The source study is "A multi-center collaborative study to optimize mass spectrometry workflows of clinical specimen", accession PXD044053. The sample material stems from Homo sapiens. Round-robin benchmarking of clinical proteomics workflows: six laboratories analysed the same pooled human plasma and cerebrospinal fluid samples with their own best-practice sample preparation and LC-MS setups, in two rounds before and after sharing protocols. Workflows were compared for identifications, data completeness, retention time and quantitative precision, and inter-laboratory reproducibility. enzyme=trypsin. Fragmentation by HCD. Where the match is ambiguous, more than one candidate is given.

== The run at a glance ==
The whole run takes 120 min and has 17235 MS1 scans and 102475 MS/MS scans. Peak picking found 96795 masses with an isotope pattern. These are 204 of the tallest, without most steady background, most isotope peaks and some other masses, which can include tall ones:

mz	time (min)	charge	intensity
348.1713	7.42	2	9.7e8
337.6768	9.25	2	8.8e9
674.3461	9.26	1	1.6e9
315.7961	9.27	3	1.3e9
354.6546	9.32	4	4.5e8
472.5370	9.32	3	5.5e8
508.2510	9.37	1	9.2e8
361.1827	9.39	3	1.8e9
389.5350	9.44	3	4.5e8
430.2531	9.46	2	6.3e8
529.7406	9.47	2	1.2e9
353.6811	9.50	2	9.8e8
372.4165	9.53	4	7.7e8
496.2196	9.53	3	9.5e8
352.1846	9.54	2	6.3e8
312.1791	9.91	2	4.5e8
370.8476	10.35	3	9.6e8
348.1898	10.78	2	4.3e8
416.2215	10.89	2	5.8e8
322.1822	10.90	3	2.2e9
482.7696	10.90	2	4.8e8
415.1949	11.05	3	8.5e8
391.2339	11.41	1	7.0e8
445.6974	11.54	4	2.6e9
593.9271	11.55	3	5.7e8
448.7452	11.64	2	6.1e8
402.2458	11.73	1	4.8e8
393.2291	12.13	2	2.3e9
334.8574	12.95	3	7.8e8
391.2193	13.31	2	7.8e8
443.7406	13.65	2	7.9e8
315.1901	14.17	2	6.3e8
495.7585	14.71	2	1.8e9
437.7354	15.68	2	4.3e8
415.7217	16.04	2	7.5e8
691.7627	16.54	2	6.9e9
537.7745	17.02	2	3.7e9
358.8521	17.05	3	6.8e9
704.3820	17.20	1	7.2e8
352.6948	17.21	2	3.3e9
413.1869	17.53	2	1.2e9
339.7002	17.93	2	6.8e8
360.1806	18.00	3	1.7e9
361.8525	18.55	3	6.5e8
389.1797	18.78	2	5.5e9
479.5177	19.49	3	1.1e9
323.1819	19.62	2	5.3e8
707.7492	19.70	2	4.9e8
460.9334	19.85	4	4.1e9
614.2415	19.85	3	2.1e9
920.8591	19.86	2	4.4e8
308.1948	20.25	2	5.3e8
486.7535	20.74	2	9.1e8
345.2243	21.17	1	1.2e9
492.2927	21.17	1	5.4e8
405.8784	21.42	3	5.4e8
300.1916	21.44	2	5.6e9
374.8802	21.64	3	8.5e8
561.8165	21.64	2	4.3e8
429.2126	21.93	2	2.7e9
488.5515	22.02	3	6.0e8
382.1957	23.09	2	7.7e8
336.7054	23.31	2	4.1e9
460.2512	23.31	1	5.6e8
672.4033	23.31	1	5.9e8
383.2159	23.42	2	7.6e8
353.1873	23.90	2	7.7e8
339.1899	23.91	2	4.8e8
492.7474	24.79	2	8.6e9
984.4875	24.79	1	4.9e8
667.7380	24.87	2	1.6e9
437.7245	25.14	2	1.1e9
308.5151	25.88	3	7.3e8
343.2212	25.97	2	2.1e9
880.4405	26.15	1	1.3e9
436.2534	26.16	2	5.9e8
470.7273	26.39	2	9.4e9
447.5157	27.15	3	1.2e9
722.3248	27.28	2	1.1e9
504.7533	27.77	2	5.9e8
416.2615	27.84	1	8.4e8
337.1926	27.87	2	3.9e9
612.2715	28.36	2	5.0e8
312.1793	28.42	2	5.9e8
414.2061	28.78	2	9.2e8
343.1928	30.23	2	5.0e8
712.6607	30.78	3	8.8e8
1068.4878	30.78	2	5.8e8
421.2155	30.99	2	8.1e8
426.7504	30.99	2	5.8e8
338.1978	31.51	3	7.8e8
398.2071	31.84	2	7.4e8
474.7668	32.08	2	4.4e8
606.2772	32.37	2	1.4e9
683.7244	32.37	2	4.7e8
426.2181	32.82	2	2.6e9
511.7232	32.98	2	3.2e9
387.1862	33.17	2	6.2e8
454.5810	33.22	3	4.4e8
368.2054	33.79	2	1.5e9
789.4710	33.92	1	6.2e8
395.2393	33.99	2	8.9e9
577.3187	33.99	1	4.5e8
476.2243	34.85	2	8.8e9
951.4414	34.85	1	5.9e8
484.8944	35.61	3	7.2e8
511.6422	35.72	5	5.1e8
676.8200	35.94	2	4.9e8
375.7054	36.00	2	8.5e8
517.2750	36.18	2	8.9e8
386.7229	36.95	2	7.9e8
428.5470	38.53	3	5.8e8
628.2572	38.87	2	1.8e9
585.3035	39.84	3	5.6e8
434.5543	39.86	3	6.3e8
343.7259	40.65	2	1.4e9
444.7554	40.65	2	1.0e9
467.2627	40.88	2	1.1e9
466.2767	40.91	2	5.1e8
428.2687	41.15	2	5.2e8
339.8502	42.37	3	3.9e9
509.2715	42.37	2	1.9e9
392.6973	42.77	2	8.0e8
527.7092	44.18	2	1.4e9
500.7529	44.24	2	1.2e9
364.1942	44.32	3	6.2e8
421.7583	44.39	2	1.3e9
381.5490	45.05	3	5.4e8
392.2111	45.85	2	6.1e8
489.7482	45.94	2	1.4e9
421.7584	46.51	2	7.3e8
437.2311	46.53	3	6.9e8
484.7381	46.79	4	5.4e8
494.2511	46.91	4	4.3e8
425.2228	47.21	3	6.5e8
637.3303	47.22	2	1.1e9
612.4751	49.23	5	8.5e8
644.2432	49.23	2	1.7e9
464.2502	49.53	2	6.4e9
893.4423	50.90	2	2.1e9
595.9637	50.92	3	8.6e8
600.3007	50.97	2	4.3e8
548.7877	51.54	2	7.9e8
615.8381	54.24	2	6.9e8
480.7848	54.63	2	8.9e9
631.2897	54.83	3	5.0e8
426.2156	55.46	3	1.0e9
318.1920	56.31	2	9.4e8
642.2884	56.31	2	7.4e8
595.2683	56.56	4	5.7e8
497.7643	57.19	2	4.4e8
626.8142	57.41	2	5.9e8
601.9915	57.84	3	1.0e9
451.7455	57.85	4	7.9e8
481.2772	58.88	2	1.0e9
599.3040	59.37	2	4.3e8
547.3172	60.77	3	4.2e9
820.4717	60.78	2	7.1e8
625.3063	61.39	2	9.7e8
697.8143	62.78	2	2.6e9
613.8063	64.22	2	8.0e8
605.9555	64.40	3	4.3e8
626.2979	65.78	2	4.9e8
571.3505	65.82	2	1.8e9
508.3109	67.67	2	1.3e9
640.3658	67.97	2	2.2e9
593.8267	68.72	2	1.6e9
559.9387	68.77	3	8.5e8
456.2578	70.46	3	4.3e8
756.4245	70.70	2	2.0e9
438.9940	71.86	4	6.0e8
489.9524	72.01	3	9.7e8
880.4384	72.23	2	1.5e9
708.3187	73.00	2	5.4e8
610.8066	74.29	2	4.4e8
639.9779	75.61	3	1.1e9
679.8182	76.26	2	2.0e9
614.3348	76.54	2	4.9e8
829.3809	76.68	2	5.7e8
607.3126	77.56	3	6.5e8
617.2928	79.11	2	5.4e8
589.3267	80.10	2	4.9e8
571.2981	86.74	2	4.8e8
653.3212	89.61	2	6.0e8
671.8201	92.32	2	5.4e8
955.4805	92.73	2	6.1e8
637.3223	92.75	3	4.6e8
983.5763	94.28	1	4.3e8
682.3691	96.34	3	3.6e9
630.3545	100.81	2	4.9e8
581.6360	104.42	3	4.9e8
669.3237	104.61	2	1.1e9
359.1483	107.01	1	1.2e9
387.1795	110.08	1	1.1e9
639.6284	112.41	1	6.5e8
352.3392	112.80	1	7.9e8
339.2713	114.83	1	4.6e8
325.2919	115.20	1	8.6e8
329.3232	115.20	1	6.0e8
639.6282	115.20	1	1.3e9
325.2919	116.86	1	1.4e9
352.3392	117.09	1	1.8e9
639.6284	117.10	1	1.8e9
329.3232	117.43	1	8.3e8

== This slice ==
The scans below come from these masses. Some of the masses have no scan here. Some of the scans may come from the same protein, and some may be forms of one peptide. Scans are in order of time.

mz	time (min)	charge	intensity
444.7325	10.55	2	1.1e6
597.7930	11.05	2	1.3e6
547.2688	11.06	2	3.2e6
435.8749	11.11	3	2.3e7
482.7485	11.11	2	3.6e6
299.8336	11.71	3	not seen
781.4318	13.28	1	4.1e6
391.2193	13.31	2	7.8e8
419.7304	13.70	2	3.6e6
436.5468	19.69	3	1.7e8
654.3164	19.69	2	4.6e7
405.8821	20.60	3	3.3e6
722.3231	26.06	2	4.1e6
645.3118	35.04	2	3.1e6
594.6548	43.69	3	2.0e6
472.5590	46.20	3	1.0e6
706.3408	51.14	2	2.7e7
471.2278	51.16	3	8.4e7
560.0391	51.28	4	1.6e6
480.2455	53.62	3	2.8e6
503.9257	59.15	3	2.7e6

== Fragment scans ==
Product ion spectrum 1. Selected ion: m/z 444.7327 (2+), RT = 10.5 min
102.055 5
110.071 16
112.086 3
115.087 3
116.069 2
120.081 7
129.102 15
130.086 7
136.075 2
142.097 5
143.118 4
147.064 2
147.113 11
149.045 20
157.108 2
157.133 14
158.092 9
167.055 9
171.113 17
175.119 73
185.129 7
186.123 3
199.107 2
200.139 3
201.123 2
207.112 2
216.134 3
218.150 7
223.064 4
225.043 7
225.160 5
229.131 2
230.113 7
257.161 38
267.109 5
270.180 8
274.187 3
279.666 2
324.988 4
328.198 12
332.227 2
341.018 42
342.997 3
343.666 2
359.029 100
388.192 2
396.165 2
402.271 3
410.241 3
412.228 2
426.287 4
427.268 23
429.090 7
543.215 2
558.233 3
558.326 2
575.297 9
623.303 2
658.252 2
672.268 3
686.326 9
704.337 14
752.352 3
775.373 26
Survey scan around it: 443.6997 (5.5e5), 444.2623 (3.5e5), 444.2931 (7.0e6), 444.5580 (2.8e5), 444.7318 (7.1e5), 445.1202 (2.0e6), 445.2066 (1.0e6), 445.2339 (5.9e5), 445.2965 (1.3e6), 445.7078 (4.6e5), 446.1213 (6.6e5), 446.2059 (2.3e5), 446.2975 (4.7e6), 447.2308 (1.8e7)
Peak annotations: 147.113 y1, 218.150 y2, 412.228 y3, 575.297 y4, 704.337 y5, 775.373 y6, 388.192 y6^2, 185.129 b2, 129.102 y1-18, 130.086 y1-17, 200.139 y2-18, 201.123 y2-17, 686.326 y5-18, 343.666 y5-18^2, 157.133 a2, 558.233 int(AEYH[+57.0215]), 102.055 immonium E, 110.071 immonium H, 136.075 immonium Y
Sequence: LAEYH[+57.0215]AK
Assignment confidence: 90%
Source protein: Apolipoprotein A-I (APOA1, P02647)

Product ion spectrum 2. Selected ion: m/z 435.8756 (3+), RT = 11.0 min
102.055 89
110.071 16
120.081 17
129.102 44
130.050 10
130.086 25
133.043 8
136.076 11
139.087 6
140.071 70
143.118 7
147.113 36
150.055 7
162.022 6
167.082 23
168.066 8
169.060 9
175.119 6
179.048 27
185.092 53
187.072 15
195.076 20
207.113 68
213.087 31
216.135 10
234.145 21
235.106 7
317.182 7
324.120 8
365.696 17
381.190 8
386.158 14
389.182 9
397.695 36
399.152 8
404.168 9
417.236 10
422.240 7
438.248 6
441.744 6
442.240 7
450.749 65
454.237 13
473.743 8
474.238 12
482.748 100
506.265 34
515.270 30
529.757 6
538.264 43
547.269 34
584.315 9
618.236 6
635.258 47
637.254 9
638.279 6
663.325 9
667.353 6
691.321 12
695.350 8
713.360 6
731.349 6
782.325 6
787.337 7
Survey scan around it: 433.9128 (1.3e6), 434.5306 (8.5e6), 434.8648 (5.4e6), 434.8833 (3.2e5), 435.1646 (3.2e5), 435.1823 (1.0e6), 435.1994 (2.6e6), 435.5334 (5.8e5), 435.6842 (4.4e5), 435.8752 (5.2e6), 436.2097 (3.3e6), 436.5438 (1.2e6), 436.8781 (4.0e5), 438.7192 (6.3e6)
Peak annotations: 147.113 y1, 234.145 y2, 638.279 y5, 397.695 y6^2, 454.237 y7^2, 482.748 y8^2, 547.269 y9^2, 213.087 b2, 399.152 b4, 129.102 y1-18, 130.086 y1-17, 216.135 y2-18, 317.182 y3-64, 365.696 y6-64^2, 389.182 y6-17^2, 422.240 y7-64^2, 450.749 y8-64^2, 473.743 y8-18^2, 474.238 y8-17^2, 515.270 y9-64^2, 538.264 y9-18^2, 195.076 b2-18, 324.120 b3-18, 102.055 a1, 185.092 a2, 169.060 int(EG-18), 187.072 int(EG)
Sequence: ET[-18.0106]EGLRQEM[+15.9949]SK
Assignment confidence: 60%
Competing matches: E[-18.0106]TEGLRQEM[+15.9949]SK (25%)
The peaks do not settle the modification site.
Source protein: Apolipoprotein A-I (APOA1, P02647)

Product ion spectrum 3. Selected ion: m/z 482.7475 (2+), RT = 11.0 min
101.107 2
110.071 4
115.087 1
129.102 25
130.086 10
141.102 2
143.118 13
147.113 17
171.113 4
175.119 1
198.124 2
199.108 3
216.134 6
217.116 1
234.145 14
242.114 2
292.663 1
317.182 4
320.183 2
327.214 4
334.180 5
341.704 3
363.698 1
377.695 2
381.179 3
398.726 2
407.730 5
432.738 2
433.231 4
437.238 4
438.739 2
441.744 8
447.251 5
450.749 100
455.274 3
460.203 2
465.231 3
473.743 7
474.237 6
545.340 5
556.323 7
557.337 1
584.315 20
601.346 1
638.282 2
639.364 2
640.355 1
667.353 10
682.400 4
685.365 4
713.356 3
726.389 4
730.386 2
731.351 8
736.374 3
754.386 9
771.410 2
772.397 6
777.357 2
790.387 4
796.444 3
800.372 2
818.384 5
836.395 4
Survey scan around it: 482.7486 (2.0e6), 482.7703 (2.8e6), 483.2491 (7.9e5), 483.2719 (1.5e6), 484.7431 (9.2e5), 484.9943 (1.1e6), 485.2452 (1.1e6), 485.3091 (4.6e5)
Peak annotations: 147.113 y1, 234.145 y2, 381.179 y3, 638.282 y5, 171.113 b2, 327.214 b3, 455.274 b4, 584.315 b5, 292.663 b5^2, 731.351 b6, 818.384 b7, 129.102 y1-18, 130.086 y1-17, 216.134 y2-18, 217.116 y2-17, 317.182 y3-64, 730.386 y6-64, 777.357 y6-17, 667.353 b6-64, 754.386 b7-64, 800.372 b7-18, 143.118 a2, 556.323 a5, 790.387 a7, 450.749 prec-64^2, 473.743 prec-18^2, 474.237 prec-17^2, 101.107 immonium K
Sequence: GLRQEM[+15.9949]SK
Assignment confidence: 99%
Source protein: Apolipoprotein A-I (APOA1, P02647)

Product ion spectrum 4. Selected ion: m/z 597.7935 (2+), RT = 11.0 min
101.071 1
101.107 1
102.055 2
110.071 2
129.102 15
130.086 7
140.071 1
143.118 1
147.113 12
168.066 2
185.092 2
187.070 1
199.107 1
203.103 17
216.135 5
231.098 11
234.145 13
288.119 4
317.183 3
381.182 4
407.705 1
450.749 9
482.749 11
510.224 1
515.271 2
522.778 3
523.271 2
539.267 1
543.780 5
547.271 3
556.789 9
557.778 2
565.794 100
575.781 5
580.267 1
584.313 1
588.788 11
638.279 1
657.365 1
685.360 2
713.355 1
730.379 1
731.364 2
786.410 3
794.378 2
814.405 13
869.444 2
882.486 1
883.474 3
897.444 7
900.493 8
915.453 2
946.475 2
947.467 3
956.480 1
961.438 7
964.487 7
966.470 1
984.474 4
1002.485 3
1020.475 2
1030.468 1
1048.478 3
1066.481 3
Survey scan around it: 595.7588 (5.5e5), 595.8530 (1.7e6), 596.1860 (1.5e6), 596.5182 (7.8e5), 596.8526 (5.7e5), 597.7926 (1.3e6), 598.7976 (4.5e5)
Relative to scan 3, the neutral mass is about 230.09 Da heavier. Recurring here: scan 3's y1, y2, y3 and y5. Moved by the same mass, divided by the ion's charge: scan 3's b4 to 685.360 (b6 here), b5 to 814.405 (b7 here), b5^2 to 407.705 (b7^2 here), b6 to 961.438 (b8 here), b7 to 1048.478 (b9 here).
Peak annotations: 147.113 y1, 234.145 y2, 381.182 y3, 510.224 y4, 638.279 y5, 794.378 y6, 964.487 y8, 482.749 y8^2, 547.271 y9^2, 231.098 b2, 288.119 b3, 685.360 b6, 814.405 b7, 407.705 b7^2, 961.438 b8, 1048.478 b9, 129.102 y1-18, 130.086 y1-17, 216.135 y2-18, 317.183 y3-64, 730.379 y6-64, 900.493 y8-64, 946.475 y8-18, 947.467 y8-17, 450.749 y8-64^2, 515.271 y9-64^2, 897.444 b8-64, 984.474 b9-64, 1030.468 b9-18, 203.103 a2, 657.365 a6, 786.410 a7, 1020.475 a9, 565.794 prec-64^2, 588.788 prec-18^2, 101.071 immonium Q, 101.107 immonium K, 102.055 immonium E
Sequence: TEGLRQEM[+15.9949]SK
Assignment confidence: 99%
Source protein: Apolipoprotein A-I (APOA1, P02647)

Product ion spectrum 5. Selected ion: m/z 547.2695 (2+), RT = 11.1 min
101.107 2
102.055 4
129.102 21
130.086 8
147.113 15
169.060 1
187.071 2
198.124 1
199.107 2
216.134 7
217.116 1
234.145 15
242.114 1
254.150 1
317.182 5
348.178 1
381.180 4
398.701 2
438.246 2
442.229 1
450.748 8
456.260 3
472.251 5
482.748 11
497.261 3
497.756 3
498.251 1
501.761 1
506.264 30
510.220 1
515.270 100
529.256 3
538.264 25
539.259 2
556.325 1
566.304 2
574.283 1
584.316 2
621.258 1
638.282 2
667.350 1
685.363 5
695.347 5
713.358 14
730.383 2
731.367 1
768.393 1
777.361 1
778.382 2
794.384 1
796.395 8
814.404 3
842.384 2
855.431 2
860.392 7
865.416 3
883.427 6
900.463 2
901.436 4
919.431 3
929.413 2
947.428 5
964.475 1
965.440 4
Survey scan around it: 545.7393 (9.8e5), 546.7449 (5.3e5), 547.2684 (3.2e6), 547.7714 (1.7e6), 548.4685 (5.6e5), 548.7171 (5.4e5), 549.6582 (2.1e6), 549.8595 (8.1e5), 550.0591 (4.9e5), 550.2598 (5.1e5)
Relative to scan 4, the neutral mass is about 101.05 Da lighter. The two peak together, so the shorter may have broken off the longer in the ion source. Recurring here: scan 4's y1, y2, y3, y4, y5, y6 and y8^2. Shifted by that mass: that scan's b3 to 187.071 (b2 here), b6 to 584.316 (b5 here), b7 to 713.358 (b6 here), b8 to 860.392 (b7 here), b9 to 947.428 (b8 here).
Peak annotations: 147.113 y1, 234.145 y2, 381.180 y3, 510.220 y4, 638.282 y5, 794.384 y6, 482.748 y8^2, 187.071 b2, 456.260 b4, 584.316 b5, 713.358 b6, 860.392 b7, 947.428 b8, 129.102 y1-18, 130.086 y1-17, 216.134 y2-18, 217.116 y2-17, 317.182 y3-64, 574.283 y5-64, 621.258 y5-17, 730.383 y6-64, 777.361 y6-17, 450.748 y8-64^2, 169.060 b2-18, 438.246 b4-18, 566.304 b5-18, 695.347 b6-18, 348.178 b6-18^2, 796.395 b7-64, 842.384 b7-18, 883.427 b8-64, 929.413 b8-18, 102.055 a1, 685.363 a6, 919.431 a8, 515.270 prec-64^2, 538.264 prec-18^2, 101.107 immonium K
Sequence: EGLRQEM[+15.9949]SK
Assignment confidence: 99%
Source protein: Apolipoprotein A-I (APOA1, P02647)

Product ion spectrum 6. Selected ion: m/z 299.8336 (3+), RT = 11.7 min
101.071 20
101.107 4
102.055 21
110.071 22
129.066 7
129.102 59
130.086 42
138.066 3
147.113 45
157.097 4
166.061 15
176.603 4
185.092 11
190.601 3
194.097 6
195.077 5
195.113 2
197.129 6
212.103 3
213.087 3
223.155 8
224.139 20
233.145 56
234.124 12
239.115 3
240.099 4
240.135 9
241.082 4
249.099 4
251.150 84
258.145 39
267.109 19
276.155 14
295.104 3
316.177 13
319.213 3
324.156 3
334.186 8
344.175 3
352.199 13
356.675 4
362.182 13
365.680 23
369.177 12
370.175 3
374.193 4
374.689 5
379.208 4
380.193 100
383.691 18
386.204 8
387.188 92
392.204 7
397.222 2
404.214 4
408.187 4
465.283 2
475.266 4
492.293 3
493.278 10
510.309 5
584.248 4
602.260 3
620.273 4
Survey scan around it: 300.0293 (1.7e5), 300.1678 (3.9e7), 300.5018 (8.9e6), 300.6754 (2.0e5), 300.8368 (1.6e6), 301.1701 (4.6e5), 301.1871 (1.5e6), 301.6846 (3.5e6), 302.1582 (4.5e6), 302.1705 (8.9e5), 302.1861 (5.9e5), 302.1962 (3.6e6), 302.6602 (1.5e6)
Peak annotations: 147.113 y1, 276.155 y2, 404.214 y3, 392.204 y6^2, 251.150 b2, 380.193 b3, 190.601 b3^2, 493.278 b4, 129.102 y1-18, 130.086 y1-17, 258.145 y2-18, 386.204 y3-18, 387.188 y3-17, 194.097 y3-17^2, 383.691 y6-17^2, 362.182 b3-18, 475.266 b4-18, 223.155 a2, 352.199 a3, 465.283 a4, 239.115 int(HE-28), 249.099 int(HE-18), 267.109 int(HE), 101.071 immonium Q, 101.107 immonium K, 102.055 immonium E, 110.071 immonium H
Sequence: LHELQEK at M+1
Assignment confidence: 99%
Source protein: Apolipoprotein A-I (APOA1, P02647)

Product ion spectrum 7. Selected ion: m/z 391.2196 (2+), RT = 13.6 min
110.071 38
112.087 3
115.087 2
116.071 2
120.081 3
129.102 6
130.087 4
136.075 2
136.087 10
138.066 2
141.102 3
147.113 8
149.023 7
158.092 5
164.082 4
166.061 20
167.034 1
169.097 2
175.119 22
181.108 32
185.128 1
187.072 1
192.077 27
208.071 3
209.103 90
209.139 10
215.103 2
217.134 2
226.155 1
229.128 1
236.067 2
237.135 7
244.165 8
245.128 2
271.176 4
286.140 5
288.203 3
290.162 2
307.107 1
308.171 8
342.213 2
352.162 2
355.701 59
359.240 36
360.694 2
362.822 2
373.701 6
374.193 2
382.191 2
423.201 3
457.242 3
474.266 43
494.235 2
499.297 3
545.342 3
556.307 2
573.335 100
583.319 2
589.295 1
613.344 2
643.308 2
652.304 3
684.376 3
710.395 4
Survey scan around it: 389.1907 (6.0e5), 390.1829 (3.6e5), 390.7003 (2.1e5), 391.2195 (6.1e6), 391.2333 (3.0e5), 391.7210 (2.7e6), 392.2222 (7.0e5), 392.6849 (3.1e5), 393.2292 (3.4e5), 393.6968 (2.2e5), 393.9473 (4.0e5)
Peak annotations: 175.119 y1, 288.203 y2, 359.240 y3, 474.266 y4, 573.335 y5, 710.395 y6, 355.701 y6^2, 209.103 b2, 308.171 b3, 423.201 b4, 494.235 b5, 158.092 y1-17, 271.176 y2-17, 342.213 y3-17, 457.242 y4-17, 556.307 y5-17, 290.162 b3-18, 181.108 a2, 185.128 int(AL), 187.072 int(DA), 209.139 int(HV-28), 215.103 int(VD), 237.135 int(HV), 286.140 int(VDA), 352.162 int(HVD), 110.071 immonium H, 112.087 immonium R-17
Sequence: AHVDALR
Assignment confidence: 99%
Source protein: Apolipoprotein A-I (APOA1, P02647)

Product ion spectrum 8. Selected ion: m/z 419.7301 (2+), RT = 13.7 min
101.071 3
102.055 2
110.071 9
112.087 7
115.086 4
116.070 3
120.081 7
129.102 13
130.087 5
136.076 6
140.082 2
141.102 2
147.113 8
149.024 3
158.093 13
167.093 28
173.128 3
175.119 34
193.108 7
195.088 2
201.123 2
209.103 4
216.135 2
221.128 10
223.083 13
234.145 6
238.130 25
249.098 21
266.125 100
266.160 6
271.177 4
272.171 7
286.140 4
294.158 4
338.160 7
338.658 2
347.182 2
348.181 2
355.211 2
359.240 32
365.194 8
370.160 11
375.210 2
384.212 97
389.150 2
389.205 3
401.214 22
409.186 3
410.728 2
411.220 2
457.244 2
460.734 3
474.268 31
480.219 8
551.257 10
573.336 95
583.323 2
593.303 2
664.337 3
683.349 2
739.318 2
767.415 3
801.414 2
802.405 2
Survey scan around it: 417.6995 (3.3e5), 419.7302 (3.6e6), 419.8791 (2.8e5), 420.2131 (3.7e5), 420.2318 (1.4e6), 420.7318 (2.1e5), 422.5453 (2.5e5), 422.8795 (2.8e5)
Compared with scan 7, the neutral mass is about 57.02 Da heavier. Shared peaks include scan 7's y1, y3, y4 and y5. Shifted by that mass: scan 7's b2 to 266.125, b3 to 365.194, b4 to 480.219, b5 to 551.257, y6 to 767.415.
Peak annotations: 175.119 y1, 359.240 y3, 474.268 y4, 573.336 y5, 767.415 y6, 384.212 y6^2, 266.125 b2, 365.194 b3, 480.219 b4, 551.257 b5, 664.337 b6, 158.093 y1-17, 271.177 y2-17, 457.244 y4-17, 375.210 y6-18^2, 347.182 b3-18, 238.130 a2, 410.728 prec-18^2, 411.220 prec-17^2, 266.160 int(H[+57.0215]V-28), 286.140 int(VDA), 294.158 int(H[+57.0215]V), 409.186 int(H[+57.0215]VD), 110.071 immonium H, 112.087 immonium R-17
Sequence: AH[+57.0215]VDALR
Assignment confidence: 90%
Source protein: Apolipoprotein A-I (APOA1, P02647)

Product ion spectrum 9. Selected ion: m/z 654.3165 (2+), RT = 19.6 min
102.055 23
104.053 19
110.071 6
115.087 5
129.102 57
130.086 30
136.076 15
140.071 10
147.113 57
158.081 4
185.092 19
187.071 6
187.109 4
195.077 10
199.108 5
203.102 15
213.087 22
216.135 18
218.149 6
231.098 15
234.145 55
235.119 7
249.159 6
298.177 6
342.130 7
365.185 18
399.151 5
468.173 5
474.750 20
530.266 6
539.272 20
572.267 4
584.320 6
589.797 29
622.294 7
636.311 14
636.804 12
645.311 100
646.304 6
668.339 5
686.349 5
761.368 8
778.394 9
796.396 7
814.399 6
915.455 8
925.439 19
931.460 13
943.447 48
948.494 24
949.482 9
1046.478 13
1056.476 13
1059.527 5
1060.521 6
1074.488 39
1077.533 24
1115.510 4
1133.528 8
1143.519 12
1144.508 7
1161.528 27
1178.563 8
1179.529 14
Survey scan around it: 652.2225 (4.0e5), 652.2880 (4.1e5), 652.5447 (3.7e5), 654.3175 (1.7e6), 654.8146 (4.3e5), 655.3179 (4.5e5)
Against scan 4, the neutral mass is about 113.05 Da heavier. Recurring here: that scan's y1 and y2. Shifted by that mass, divided by the ion's charge: scan 4's b8 to 1074.488 (b9 here), b9 to 1161.528 (b10 here), y8 to 1077.533 (y9 here), y8^2 to 539.272 (y9^2 here).
Peak annotations: 147.113 y1, 234.145 y2, 365.185 y3, 622.294 y5, 778.394 y6, 948.494 y8, 474.750 y8^2, 1077.533 y9, 539.272 y9^2, 589.797 y10^2, 231.098 b2, 686.349 b6, 814.399 b7, 943.447 b8, 1074.488 b9, 1161.528 b10, 129.102 y1-18, 130.086 y1-17, 216.135 y2-18, 761.368 y6-17, 931.460 y8-17, 1059.527 y9-18, 1060.521 y9-17, 530.266 y9-18^2, 213.087 b2-18, 342.130 b3-18, 399.151 b4-18, 668.339 b6-18, 796.396 b7-18, 925.439 b8-18, 1056.476 b9-18, 1143.519 b10-18, 1144.508 b10-17, 572.267 b10-18^2, 102.055 a1, 203.102 a2, 915.455 a8, 1133.528 a10, 645.311 prec-18^2, 187.071 int(EG), 104.053 immonium M
Sequence: ETEGLRQEMSK
Assignment confidence: 99%
Source protein: Apolipoprotein A-I (APOA1, P02647)

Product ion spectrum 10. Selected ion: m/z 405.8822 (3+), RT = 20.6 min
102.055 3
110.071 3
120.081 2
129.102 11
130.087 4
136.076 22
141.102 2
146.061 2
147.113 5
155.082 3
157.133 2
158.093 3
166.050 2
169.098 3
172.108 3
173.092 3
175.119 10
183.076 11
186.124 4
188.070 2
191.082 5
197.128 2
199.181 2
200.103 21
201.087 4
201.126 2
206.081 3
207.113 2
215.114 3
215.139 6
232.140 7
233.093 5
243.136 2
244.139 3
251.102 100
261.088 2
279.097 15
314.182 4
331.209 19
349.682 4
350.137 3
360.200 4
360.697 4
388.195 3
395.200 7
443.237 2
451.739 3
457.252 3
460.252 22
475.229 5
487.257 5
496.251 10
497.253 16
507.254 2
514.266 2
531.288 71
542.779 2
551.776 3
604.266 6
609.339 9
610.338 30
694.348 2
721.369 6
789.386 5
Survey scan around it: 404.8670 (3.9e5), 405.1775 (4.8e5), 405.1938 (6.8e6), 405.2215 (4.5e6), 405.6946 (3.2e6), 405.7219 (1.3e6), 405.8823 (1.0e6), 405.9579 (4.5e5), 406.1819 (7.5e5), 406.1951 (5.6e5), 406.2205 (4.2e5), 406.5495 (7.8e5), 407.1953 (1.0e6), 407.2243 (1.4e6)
Peak annotations: 175.119 y1, 360.200 y4, 789.386 y7, 395.200 y7^2, 451.739 y8^2, 487.257 y9^2, 551.776 y10^2, 243.136 b2, 158.093 y1-17, 542.779 y10-18^2, 215.139 a2, 102.055 immonium E
Sequence: LEALK[+58.0055]ENGGAR
Assignment confidence: 35%
Source protein: Apolipoprotein A-I (APOA1, P02647), if the peptide is right

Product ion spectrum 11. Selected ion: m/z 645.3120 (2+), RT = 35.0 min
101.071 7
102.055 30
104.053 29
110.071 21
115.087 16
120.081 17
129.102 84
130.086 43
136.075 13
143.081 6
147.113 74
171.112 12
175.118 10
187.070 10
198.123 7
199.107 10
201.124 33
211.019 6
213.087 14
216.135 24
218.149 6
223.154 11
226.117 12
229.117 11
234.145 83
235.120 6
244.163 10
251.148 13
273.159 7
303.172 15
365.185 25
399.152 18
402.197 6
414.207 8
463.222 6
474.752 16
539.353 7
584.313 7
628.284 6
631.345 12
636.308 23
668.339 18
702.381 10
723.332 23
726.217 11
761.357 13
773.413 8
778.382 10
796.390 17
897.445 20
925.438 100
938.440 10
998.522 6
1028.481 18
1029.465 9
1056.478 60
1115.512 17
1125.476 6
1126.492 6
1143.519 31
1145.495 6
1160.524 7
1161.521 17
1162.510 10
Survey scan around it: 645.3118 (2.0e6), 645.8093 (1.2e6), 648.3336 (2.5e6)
Peak annotations: 147.113 y1, 234.145 y2, 365.185 y3, 778.382 y6, 474.752 y8^2, 213.087 b2, 399.152 b4, 668.339 b6, 796.390 b7, 925.438 b8, 463.222 b8^2, 1056.478 b9, 1143.519 b10, 129.102 y1-18, 130.086 y1-17, 216.135 y2-18, 761.357 y6-17, 1126.492 b10-17, 102.055 a1, 897.445 a8, 1028.481 a9, 1115.512 a10, 636.308 prec-18^2, 171.112 int(GL), 187.070 int(EG), 414.207 int(RQE), 101.071 immonium Q, 104.053 immonium M
Sequence: ET[-18.0106]EGLRQEMSK
Assignment confidence: 35%
Competing matches: ETE[-18.0106]GLRQEMSK (35%); E[-18.0106]TEGLRQEMSK (20%)
The peaks do not settle the modification site.
Source protein: Apolipoprotein A-I (APOA1, P02647)

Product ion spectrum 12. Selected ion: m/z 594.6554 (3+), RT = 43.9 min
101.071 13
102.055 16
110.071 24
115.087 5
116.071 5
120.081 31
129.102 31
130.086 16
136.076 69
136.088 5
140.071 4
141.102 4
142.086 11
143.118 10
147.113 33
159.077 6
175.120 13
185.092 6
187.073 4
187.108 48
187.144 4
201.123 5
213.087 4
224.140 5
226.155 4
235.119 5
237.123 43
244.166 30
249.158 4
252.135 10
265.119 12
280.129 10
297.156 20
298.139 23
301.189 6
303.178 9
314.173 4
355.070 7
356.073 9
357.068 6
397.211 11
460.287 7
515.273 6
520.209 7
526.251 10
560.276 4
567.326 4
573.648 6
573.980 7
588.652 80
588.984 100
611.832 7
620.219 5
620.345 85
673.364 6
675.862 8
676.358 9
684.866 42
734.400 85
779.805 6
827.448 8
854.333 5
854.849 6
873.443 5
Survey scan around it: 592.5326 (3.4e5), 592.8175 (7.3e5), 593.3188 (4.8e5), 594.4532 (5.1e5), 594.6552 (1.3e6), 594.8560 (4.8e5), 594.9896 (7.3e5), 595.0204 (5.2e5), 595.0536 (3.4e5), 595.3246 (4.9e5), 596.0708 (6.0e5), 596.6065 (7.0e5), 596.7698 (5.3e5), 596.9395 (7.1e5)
Peak annotations: 175.120 y1, 303.178 y3, 560.276 y5, 673.364 y6, 873.443 y8, 515.273 y9^2, 620.345 y11^2, 684.866 y12^2, 734.400 y13^2, 827.448 y14^2, 676.358 y12-17^2, 297.156 b2-18, 298.139 b2-17, 397.211 b3-17, 526.251 b4-17, 101.071 a1, 588.652 prec-18^3, 588.984 prec-17^3, 159.077 int(EG-28), 187.073 int(EG), 314.173 int(AEL), 567.326 int(PLRAE), 102.055 immonium E
Sequence: QK[+58.0055]VEPLRAELQEGAR
Assignment confidence: 75%
Source protein: Apolipoprotein A-I (APOA1, P02647), if the peptide is right

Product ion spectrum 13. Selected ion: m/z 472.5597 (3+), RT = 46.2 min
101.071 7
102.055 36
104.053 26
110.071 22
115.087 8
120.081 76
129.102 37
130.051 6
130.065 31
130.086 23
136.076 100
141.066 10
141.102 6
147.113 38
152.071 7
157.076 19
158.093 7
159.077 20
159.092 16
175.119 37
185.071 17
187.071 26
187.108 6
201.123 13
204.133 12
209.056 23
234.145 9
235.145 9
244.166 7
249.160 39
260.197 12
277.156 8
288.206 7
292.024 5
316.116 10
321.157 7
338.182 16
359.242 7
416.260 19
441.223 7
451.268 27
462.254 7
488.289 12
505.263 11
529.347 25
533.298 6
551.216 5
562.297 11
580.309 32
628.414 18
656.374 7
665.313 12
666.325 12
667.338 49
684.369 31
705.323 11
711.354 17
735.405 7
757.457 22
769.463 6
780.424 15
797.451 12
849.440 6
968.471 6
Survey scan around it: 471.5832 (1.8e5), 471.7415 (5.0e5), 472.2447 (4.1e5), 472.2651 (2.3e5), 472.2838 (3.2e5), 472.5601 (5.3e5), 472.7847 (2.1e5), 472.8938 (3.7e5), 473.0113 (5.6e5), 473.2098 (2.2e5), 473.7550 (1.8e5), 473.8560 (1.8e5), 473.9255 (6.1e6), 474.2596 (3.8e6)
Peak annotations: 175.119 y1, 338.182 y2, 451.268 y3, 580.309 y4, 711.354 y5, 705.323 b5, 158.093 y1-17, 321.157 y2-17, 562.297 y4-18, 101.071 immonium Q, 102.055 immonium E, 104.053 immonium M, 136.076 immonium Y, 159.092 immonium W
Sequence: KW[+3.9949]QEEMELYR
Assignment confidence: 90%
Source protein: Apolipoprotein A-I (APOA1, P02647)

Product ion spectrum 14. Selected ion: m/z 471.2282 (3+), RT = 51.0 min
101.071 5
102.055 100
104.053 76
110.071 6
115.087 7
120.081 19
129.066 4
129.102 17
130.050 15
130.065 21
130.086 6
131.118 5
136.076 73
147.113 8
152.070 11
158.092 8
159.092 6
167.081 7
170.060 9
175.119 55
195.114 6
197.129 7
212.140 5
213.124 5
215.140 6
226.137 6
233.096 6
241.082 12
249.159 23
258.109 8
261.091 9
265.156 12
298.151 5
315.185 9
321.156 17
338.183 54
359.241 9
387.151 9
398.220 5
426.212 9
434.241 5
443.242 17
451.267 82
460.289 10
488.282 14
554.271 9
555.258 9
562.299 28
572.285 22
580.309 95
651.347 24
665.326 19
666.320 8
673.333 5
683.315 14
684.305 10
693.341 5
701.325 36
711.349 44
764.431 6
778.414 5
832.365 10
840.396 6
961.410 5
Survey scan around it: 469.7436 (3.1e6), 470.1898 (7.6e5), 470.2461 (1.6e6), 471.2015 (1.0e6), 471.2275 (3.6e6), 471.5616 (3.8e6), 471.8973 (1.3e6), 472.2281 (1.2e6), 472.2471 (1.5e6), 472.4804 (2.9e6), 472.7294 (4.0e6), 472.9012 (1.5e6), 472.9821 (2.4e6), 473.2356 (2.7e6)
Compared with scan 13, the neutral mass is about 3.99 Da lighter. Recurring here: scan 13's y1, y2, y3, y4 and y5. Moved by the same mass: scan 13's b5 to 701.325.
Peak annotations: 175.119 y1, 338.183 y2, 451.267 y3, 226.137 y3^2, 580.309 y4, 711.349 y5, 840.396 y6, 315.185 b2, 158.092 b2^2, 443.242 b3, 572.285 b4, 701.325 b5, 832.365 b6, 961.410 b7, 321.156 y2-17, 434.241 y3-17, 562.299 y4-18, 693.341 y5-18, 426.212 b3-17, 554.271 b4-18, 555.258 b4-17, 683.315 b5-18, 684.305 b5-17, 673.333 a5, 233.096 int(EM-28), 258.109 int(QE), 261.091 int(EM), 387.151 int(QEE), 101.071 immonium Q, 102.055 immonium E, 104.053 immonium M, 136.076 immonium Y, 159.092 immonium W
Sequence: KWQEEMELYR
Assignment confidence: 99%
Source protein: Apolipoprotein A-I (APOA1, P02647)

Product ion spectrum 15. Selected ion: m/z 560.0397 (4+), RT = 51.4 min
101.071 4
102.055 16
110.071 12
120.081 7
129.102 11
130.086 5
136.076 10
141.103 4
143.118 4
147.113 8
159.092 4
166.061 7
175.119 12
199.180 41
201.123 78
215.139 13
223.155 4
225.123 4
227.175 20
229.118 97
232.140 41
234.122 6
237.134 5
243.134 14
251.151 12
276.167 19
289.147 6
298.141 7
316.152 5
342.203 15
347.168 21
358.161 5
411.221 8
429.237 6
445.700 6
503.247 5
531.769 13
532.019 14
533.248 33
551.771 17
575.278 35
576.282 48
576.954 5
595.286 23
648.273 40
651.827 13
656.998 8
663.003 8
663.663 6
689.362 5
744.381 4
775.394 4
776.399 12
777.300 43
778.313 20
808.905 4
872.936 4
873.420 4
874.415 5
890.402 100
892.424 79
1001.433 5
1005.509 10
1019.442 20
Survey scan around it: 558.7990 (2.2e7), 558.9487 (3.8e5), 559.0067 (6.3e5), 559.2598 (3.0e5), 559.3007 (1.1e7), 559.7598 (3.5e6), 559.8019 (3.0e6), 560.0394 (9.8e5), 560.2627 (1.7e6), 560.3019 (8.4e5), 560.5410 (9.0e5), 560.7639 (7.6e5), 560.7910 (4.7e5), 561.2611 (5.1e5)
Peak annotations: 175.119 y1, 289.147 y4^2, 503.247 y8^2, 551.771 y9^2, 595.286 y10^2, 651.827 y11^2, 744.381 y12^2, 808.905 y13^2, 872.936 y14^2, 663.003 y16^3, 531.769 y17^4, 251.151 b2, 223.155 a2, 101.071 immonium Q, 102.055 immonium E, 110.071 immonium H, 532.019 y17^4 iso1
Sequence: LHELQEK[+57.0215]LSPLGEEMRDR
Assignment confidence: 40%
Source protein: Apolipoprotein A-I (APOA1, P02647), if the peptide is right

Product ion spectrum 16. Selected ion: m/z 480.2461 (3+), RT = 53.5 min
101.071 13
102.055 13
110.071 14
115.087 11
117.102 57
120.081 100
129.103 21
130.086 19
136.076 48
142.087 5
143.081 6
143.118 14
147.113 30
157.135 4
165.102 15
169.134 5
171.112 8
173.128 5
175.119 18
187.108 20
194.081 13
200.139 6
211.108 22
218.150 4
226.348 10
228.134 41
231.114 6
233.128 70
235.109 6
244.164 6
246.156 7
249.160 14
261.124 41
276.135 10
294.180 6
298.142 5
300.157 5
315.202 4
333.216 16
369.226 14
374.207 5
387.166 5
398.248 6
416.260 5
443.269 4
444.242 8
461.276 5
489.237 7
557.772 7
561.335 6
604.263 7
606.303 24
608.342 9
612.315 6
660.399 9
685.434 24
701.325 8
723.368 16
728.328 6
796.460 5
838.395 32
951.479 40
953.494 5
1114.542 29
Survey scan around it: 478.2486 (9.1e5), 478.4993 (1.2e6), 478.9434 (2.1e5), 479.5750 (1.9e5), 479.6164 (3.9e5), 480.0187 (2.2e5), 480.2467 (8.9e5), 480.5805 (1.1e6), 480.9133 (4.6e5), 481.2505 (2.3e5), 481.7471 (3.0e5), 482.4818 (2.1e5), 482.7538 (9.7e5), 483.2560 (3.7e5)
Peak annotations: 147.113 y1, 333.216 y2, 461.276 y3, 608.342 y4, 723.368 y5, 838.395 y6, 951.479 y7, 1114.542 y8, 557.772 y8^2, 606.303 y9^2, 228.134 b2, 129.103 y1-18, 130.086 y1-17, 315.202 y2-18, 444.242 y3-17, 211.108 b2-17, 200.139 a2, 233.128 int(PY-28), 261.124 int(PY), 276.135 int(FQ), 374.207 int(PYL), 489.237 int(PYLD), 604.263 int(PYLDD), 101.071 immonium Q, 120.081 immonium F, 136.076 immonium Y
Sequence: VQPYLDDFQK[+58.0055]K
Assignment confidence: 75%
Source protein: Apolipoprotein A-I (APOA1, P02647), if the peptide is right

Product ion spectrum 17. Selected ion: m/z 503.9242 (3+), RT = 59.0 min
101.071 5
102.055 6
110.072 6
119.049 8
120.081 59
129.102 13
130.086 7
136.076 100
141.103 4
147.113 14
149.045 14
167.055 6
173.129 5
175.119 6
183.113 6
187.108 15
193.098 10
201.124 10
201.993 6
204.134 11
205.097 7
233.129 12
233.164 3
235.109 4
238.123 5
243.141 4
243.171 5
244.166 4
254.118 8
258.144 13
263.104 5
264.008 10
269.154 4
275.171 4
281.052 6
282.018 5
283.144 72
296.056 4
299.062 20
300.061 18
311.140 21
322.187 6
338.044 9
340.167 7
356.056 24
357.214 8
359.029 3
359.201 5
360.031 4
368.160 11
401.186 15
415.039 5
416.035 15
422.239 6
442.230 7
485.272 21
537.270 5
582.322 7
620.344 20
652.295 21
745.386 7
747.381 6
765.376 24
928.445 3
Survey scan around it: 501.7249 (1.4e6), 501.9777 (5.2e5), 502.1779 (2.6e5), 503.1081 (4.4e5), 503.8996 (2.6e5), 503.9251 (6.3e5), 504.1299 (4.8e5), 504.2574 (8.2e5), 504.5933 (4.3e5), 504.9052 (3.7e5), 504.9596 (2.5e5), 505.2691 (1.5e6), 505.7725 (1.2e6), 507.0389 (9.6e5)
Peak annotations: 147.113 y1, 275.171 y2, 422.239 y3, 537.270 y4, 652.295 y5, 765.376 y6, 928.445 y7, 258.144 b2, 357.214 b3, 485.272 b4, 243.141 b4^2, 582.322 b5, 745.386 b6, 129.102 y1-18, 130.086 y1-17, 101.071 immonium Q, 120.081 immonium F, 136.076 immonium Y
Sequence: AK[+58.0055]VQPYLDDFQK
Assignment confidence: 70%
Source protein: Apolipoprotein A-I (APOA1, P02647), if the peptide is right

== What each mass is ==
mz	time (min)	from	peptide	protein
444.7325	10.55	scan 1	LAEYH[+57.0215]AK	APOA1
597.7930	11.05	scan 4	TEGLRQEM[+15.9949]SK	APOA1
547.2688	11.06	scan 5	EGLRQEM[+15.9949]SK	APOA1
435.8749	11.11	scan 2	ET[-18.0106]EGLRQEM[+15.9949]SK (site uncertain)	APOA1
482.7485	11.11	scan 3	GLRQEM[+15.9949]SK	APOA1
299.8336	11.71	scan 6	LHELQEK at M+1	APOA1
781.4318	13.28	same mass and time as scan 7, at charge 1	AHVDALR	APOA1
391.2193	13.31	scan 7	AHVDALR	APOA1
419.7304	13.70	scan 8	AH[+57.0215]VDALR	APOA1
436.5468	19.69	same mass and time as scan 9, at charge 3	ETEGLRQEMSK	APOA1
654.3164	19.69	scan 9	ETEGLRQEMSK	APOA1
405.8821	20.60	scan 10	LEALK[+58.0055]ENGGAR (only a guess)	APOA1, if the peptide is right
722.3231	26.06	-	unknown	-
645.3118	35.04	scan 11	ET[-18.0106]EGLRQEMSK (site uncertain)	APOA1
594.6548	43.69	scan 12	QK[+58.0055]VEPLRAELQEGAR (uncertain)	APOA1, if the peptide is right
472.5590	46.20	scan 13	KW[+3.9949]QEEMELYR	APOA1
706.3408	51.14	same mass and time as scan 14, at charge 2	KWQEEMELYR	APOA1
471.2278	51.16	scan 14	KWQEEMELYR	APOA1
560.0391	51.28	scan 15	LHELQEK[+57.0215]LSPLGEEMRDR (only a guess)	APOA1, if the peptide is right
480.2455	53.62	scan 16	VQPYLDDFQK[+58.0055]K (uncertain)	APOA1, if the peptide is right
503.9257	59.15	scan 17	AK[+58.0055]VQPYLDDFQK (uncertain)	APOA1, if the peptide is right

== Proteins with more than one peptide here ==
- Scans 1, 2, 3, 4, 5, 6, 7, 8, 9, 11, 13 and 14: 8 peptides of Apolipoprotein A-I (APOA1, P02647). These scans cover residues 102-112, 131-140, 158-164, 178-184 and 213-219 of its 267 residues. Scans 10, 12, 15, 16 and 17 may belong here too.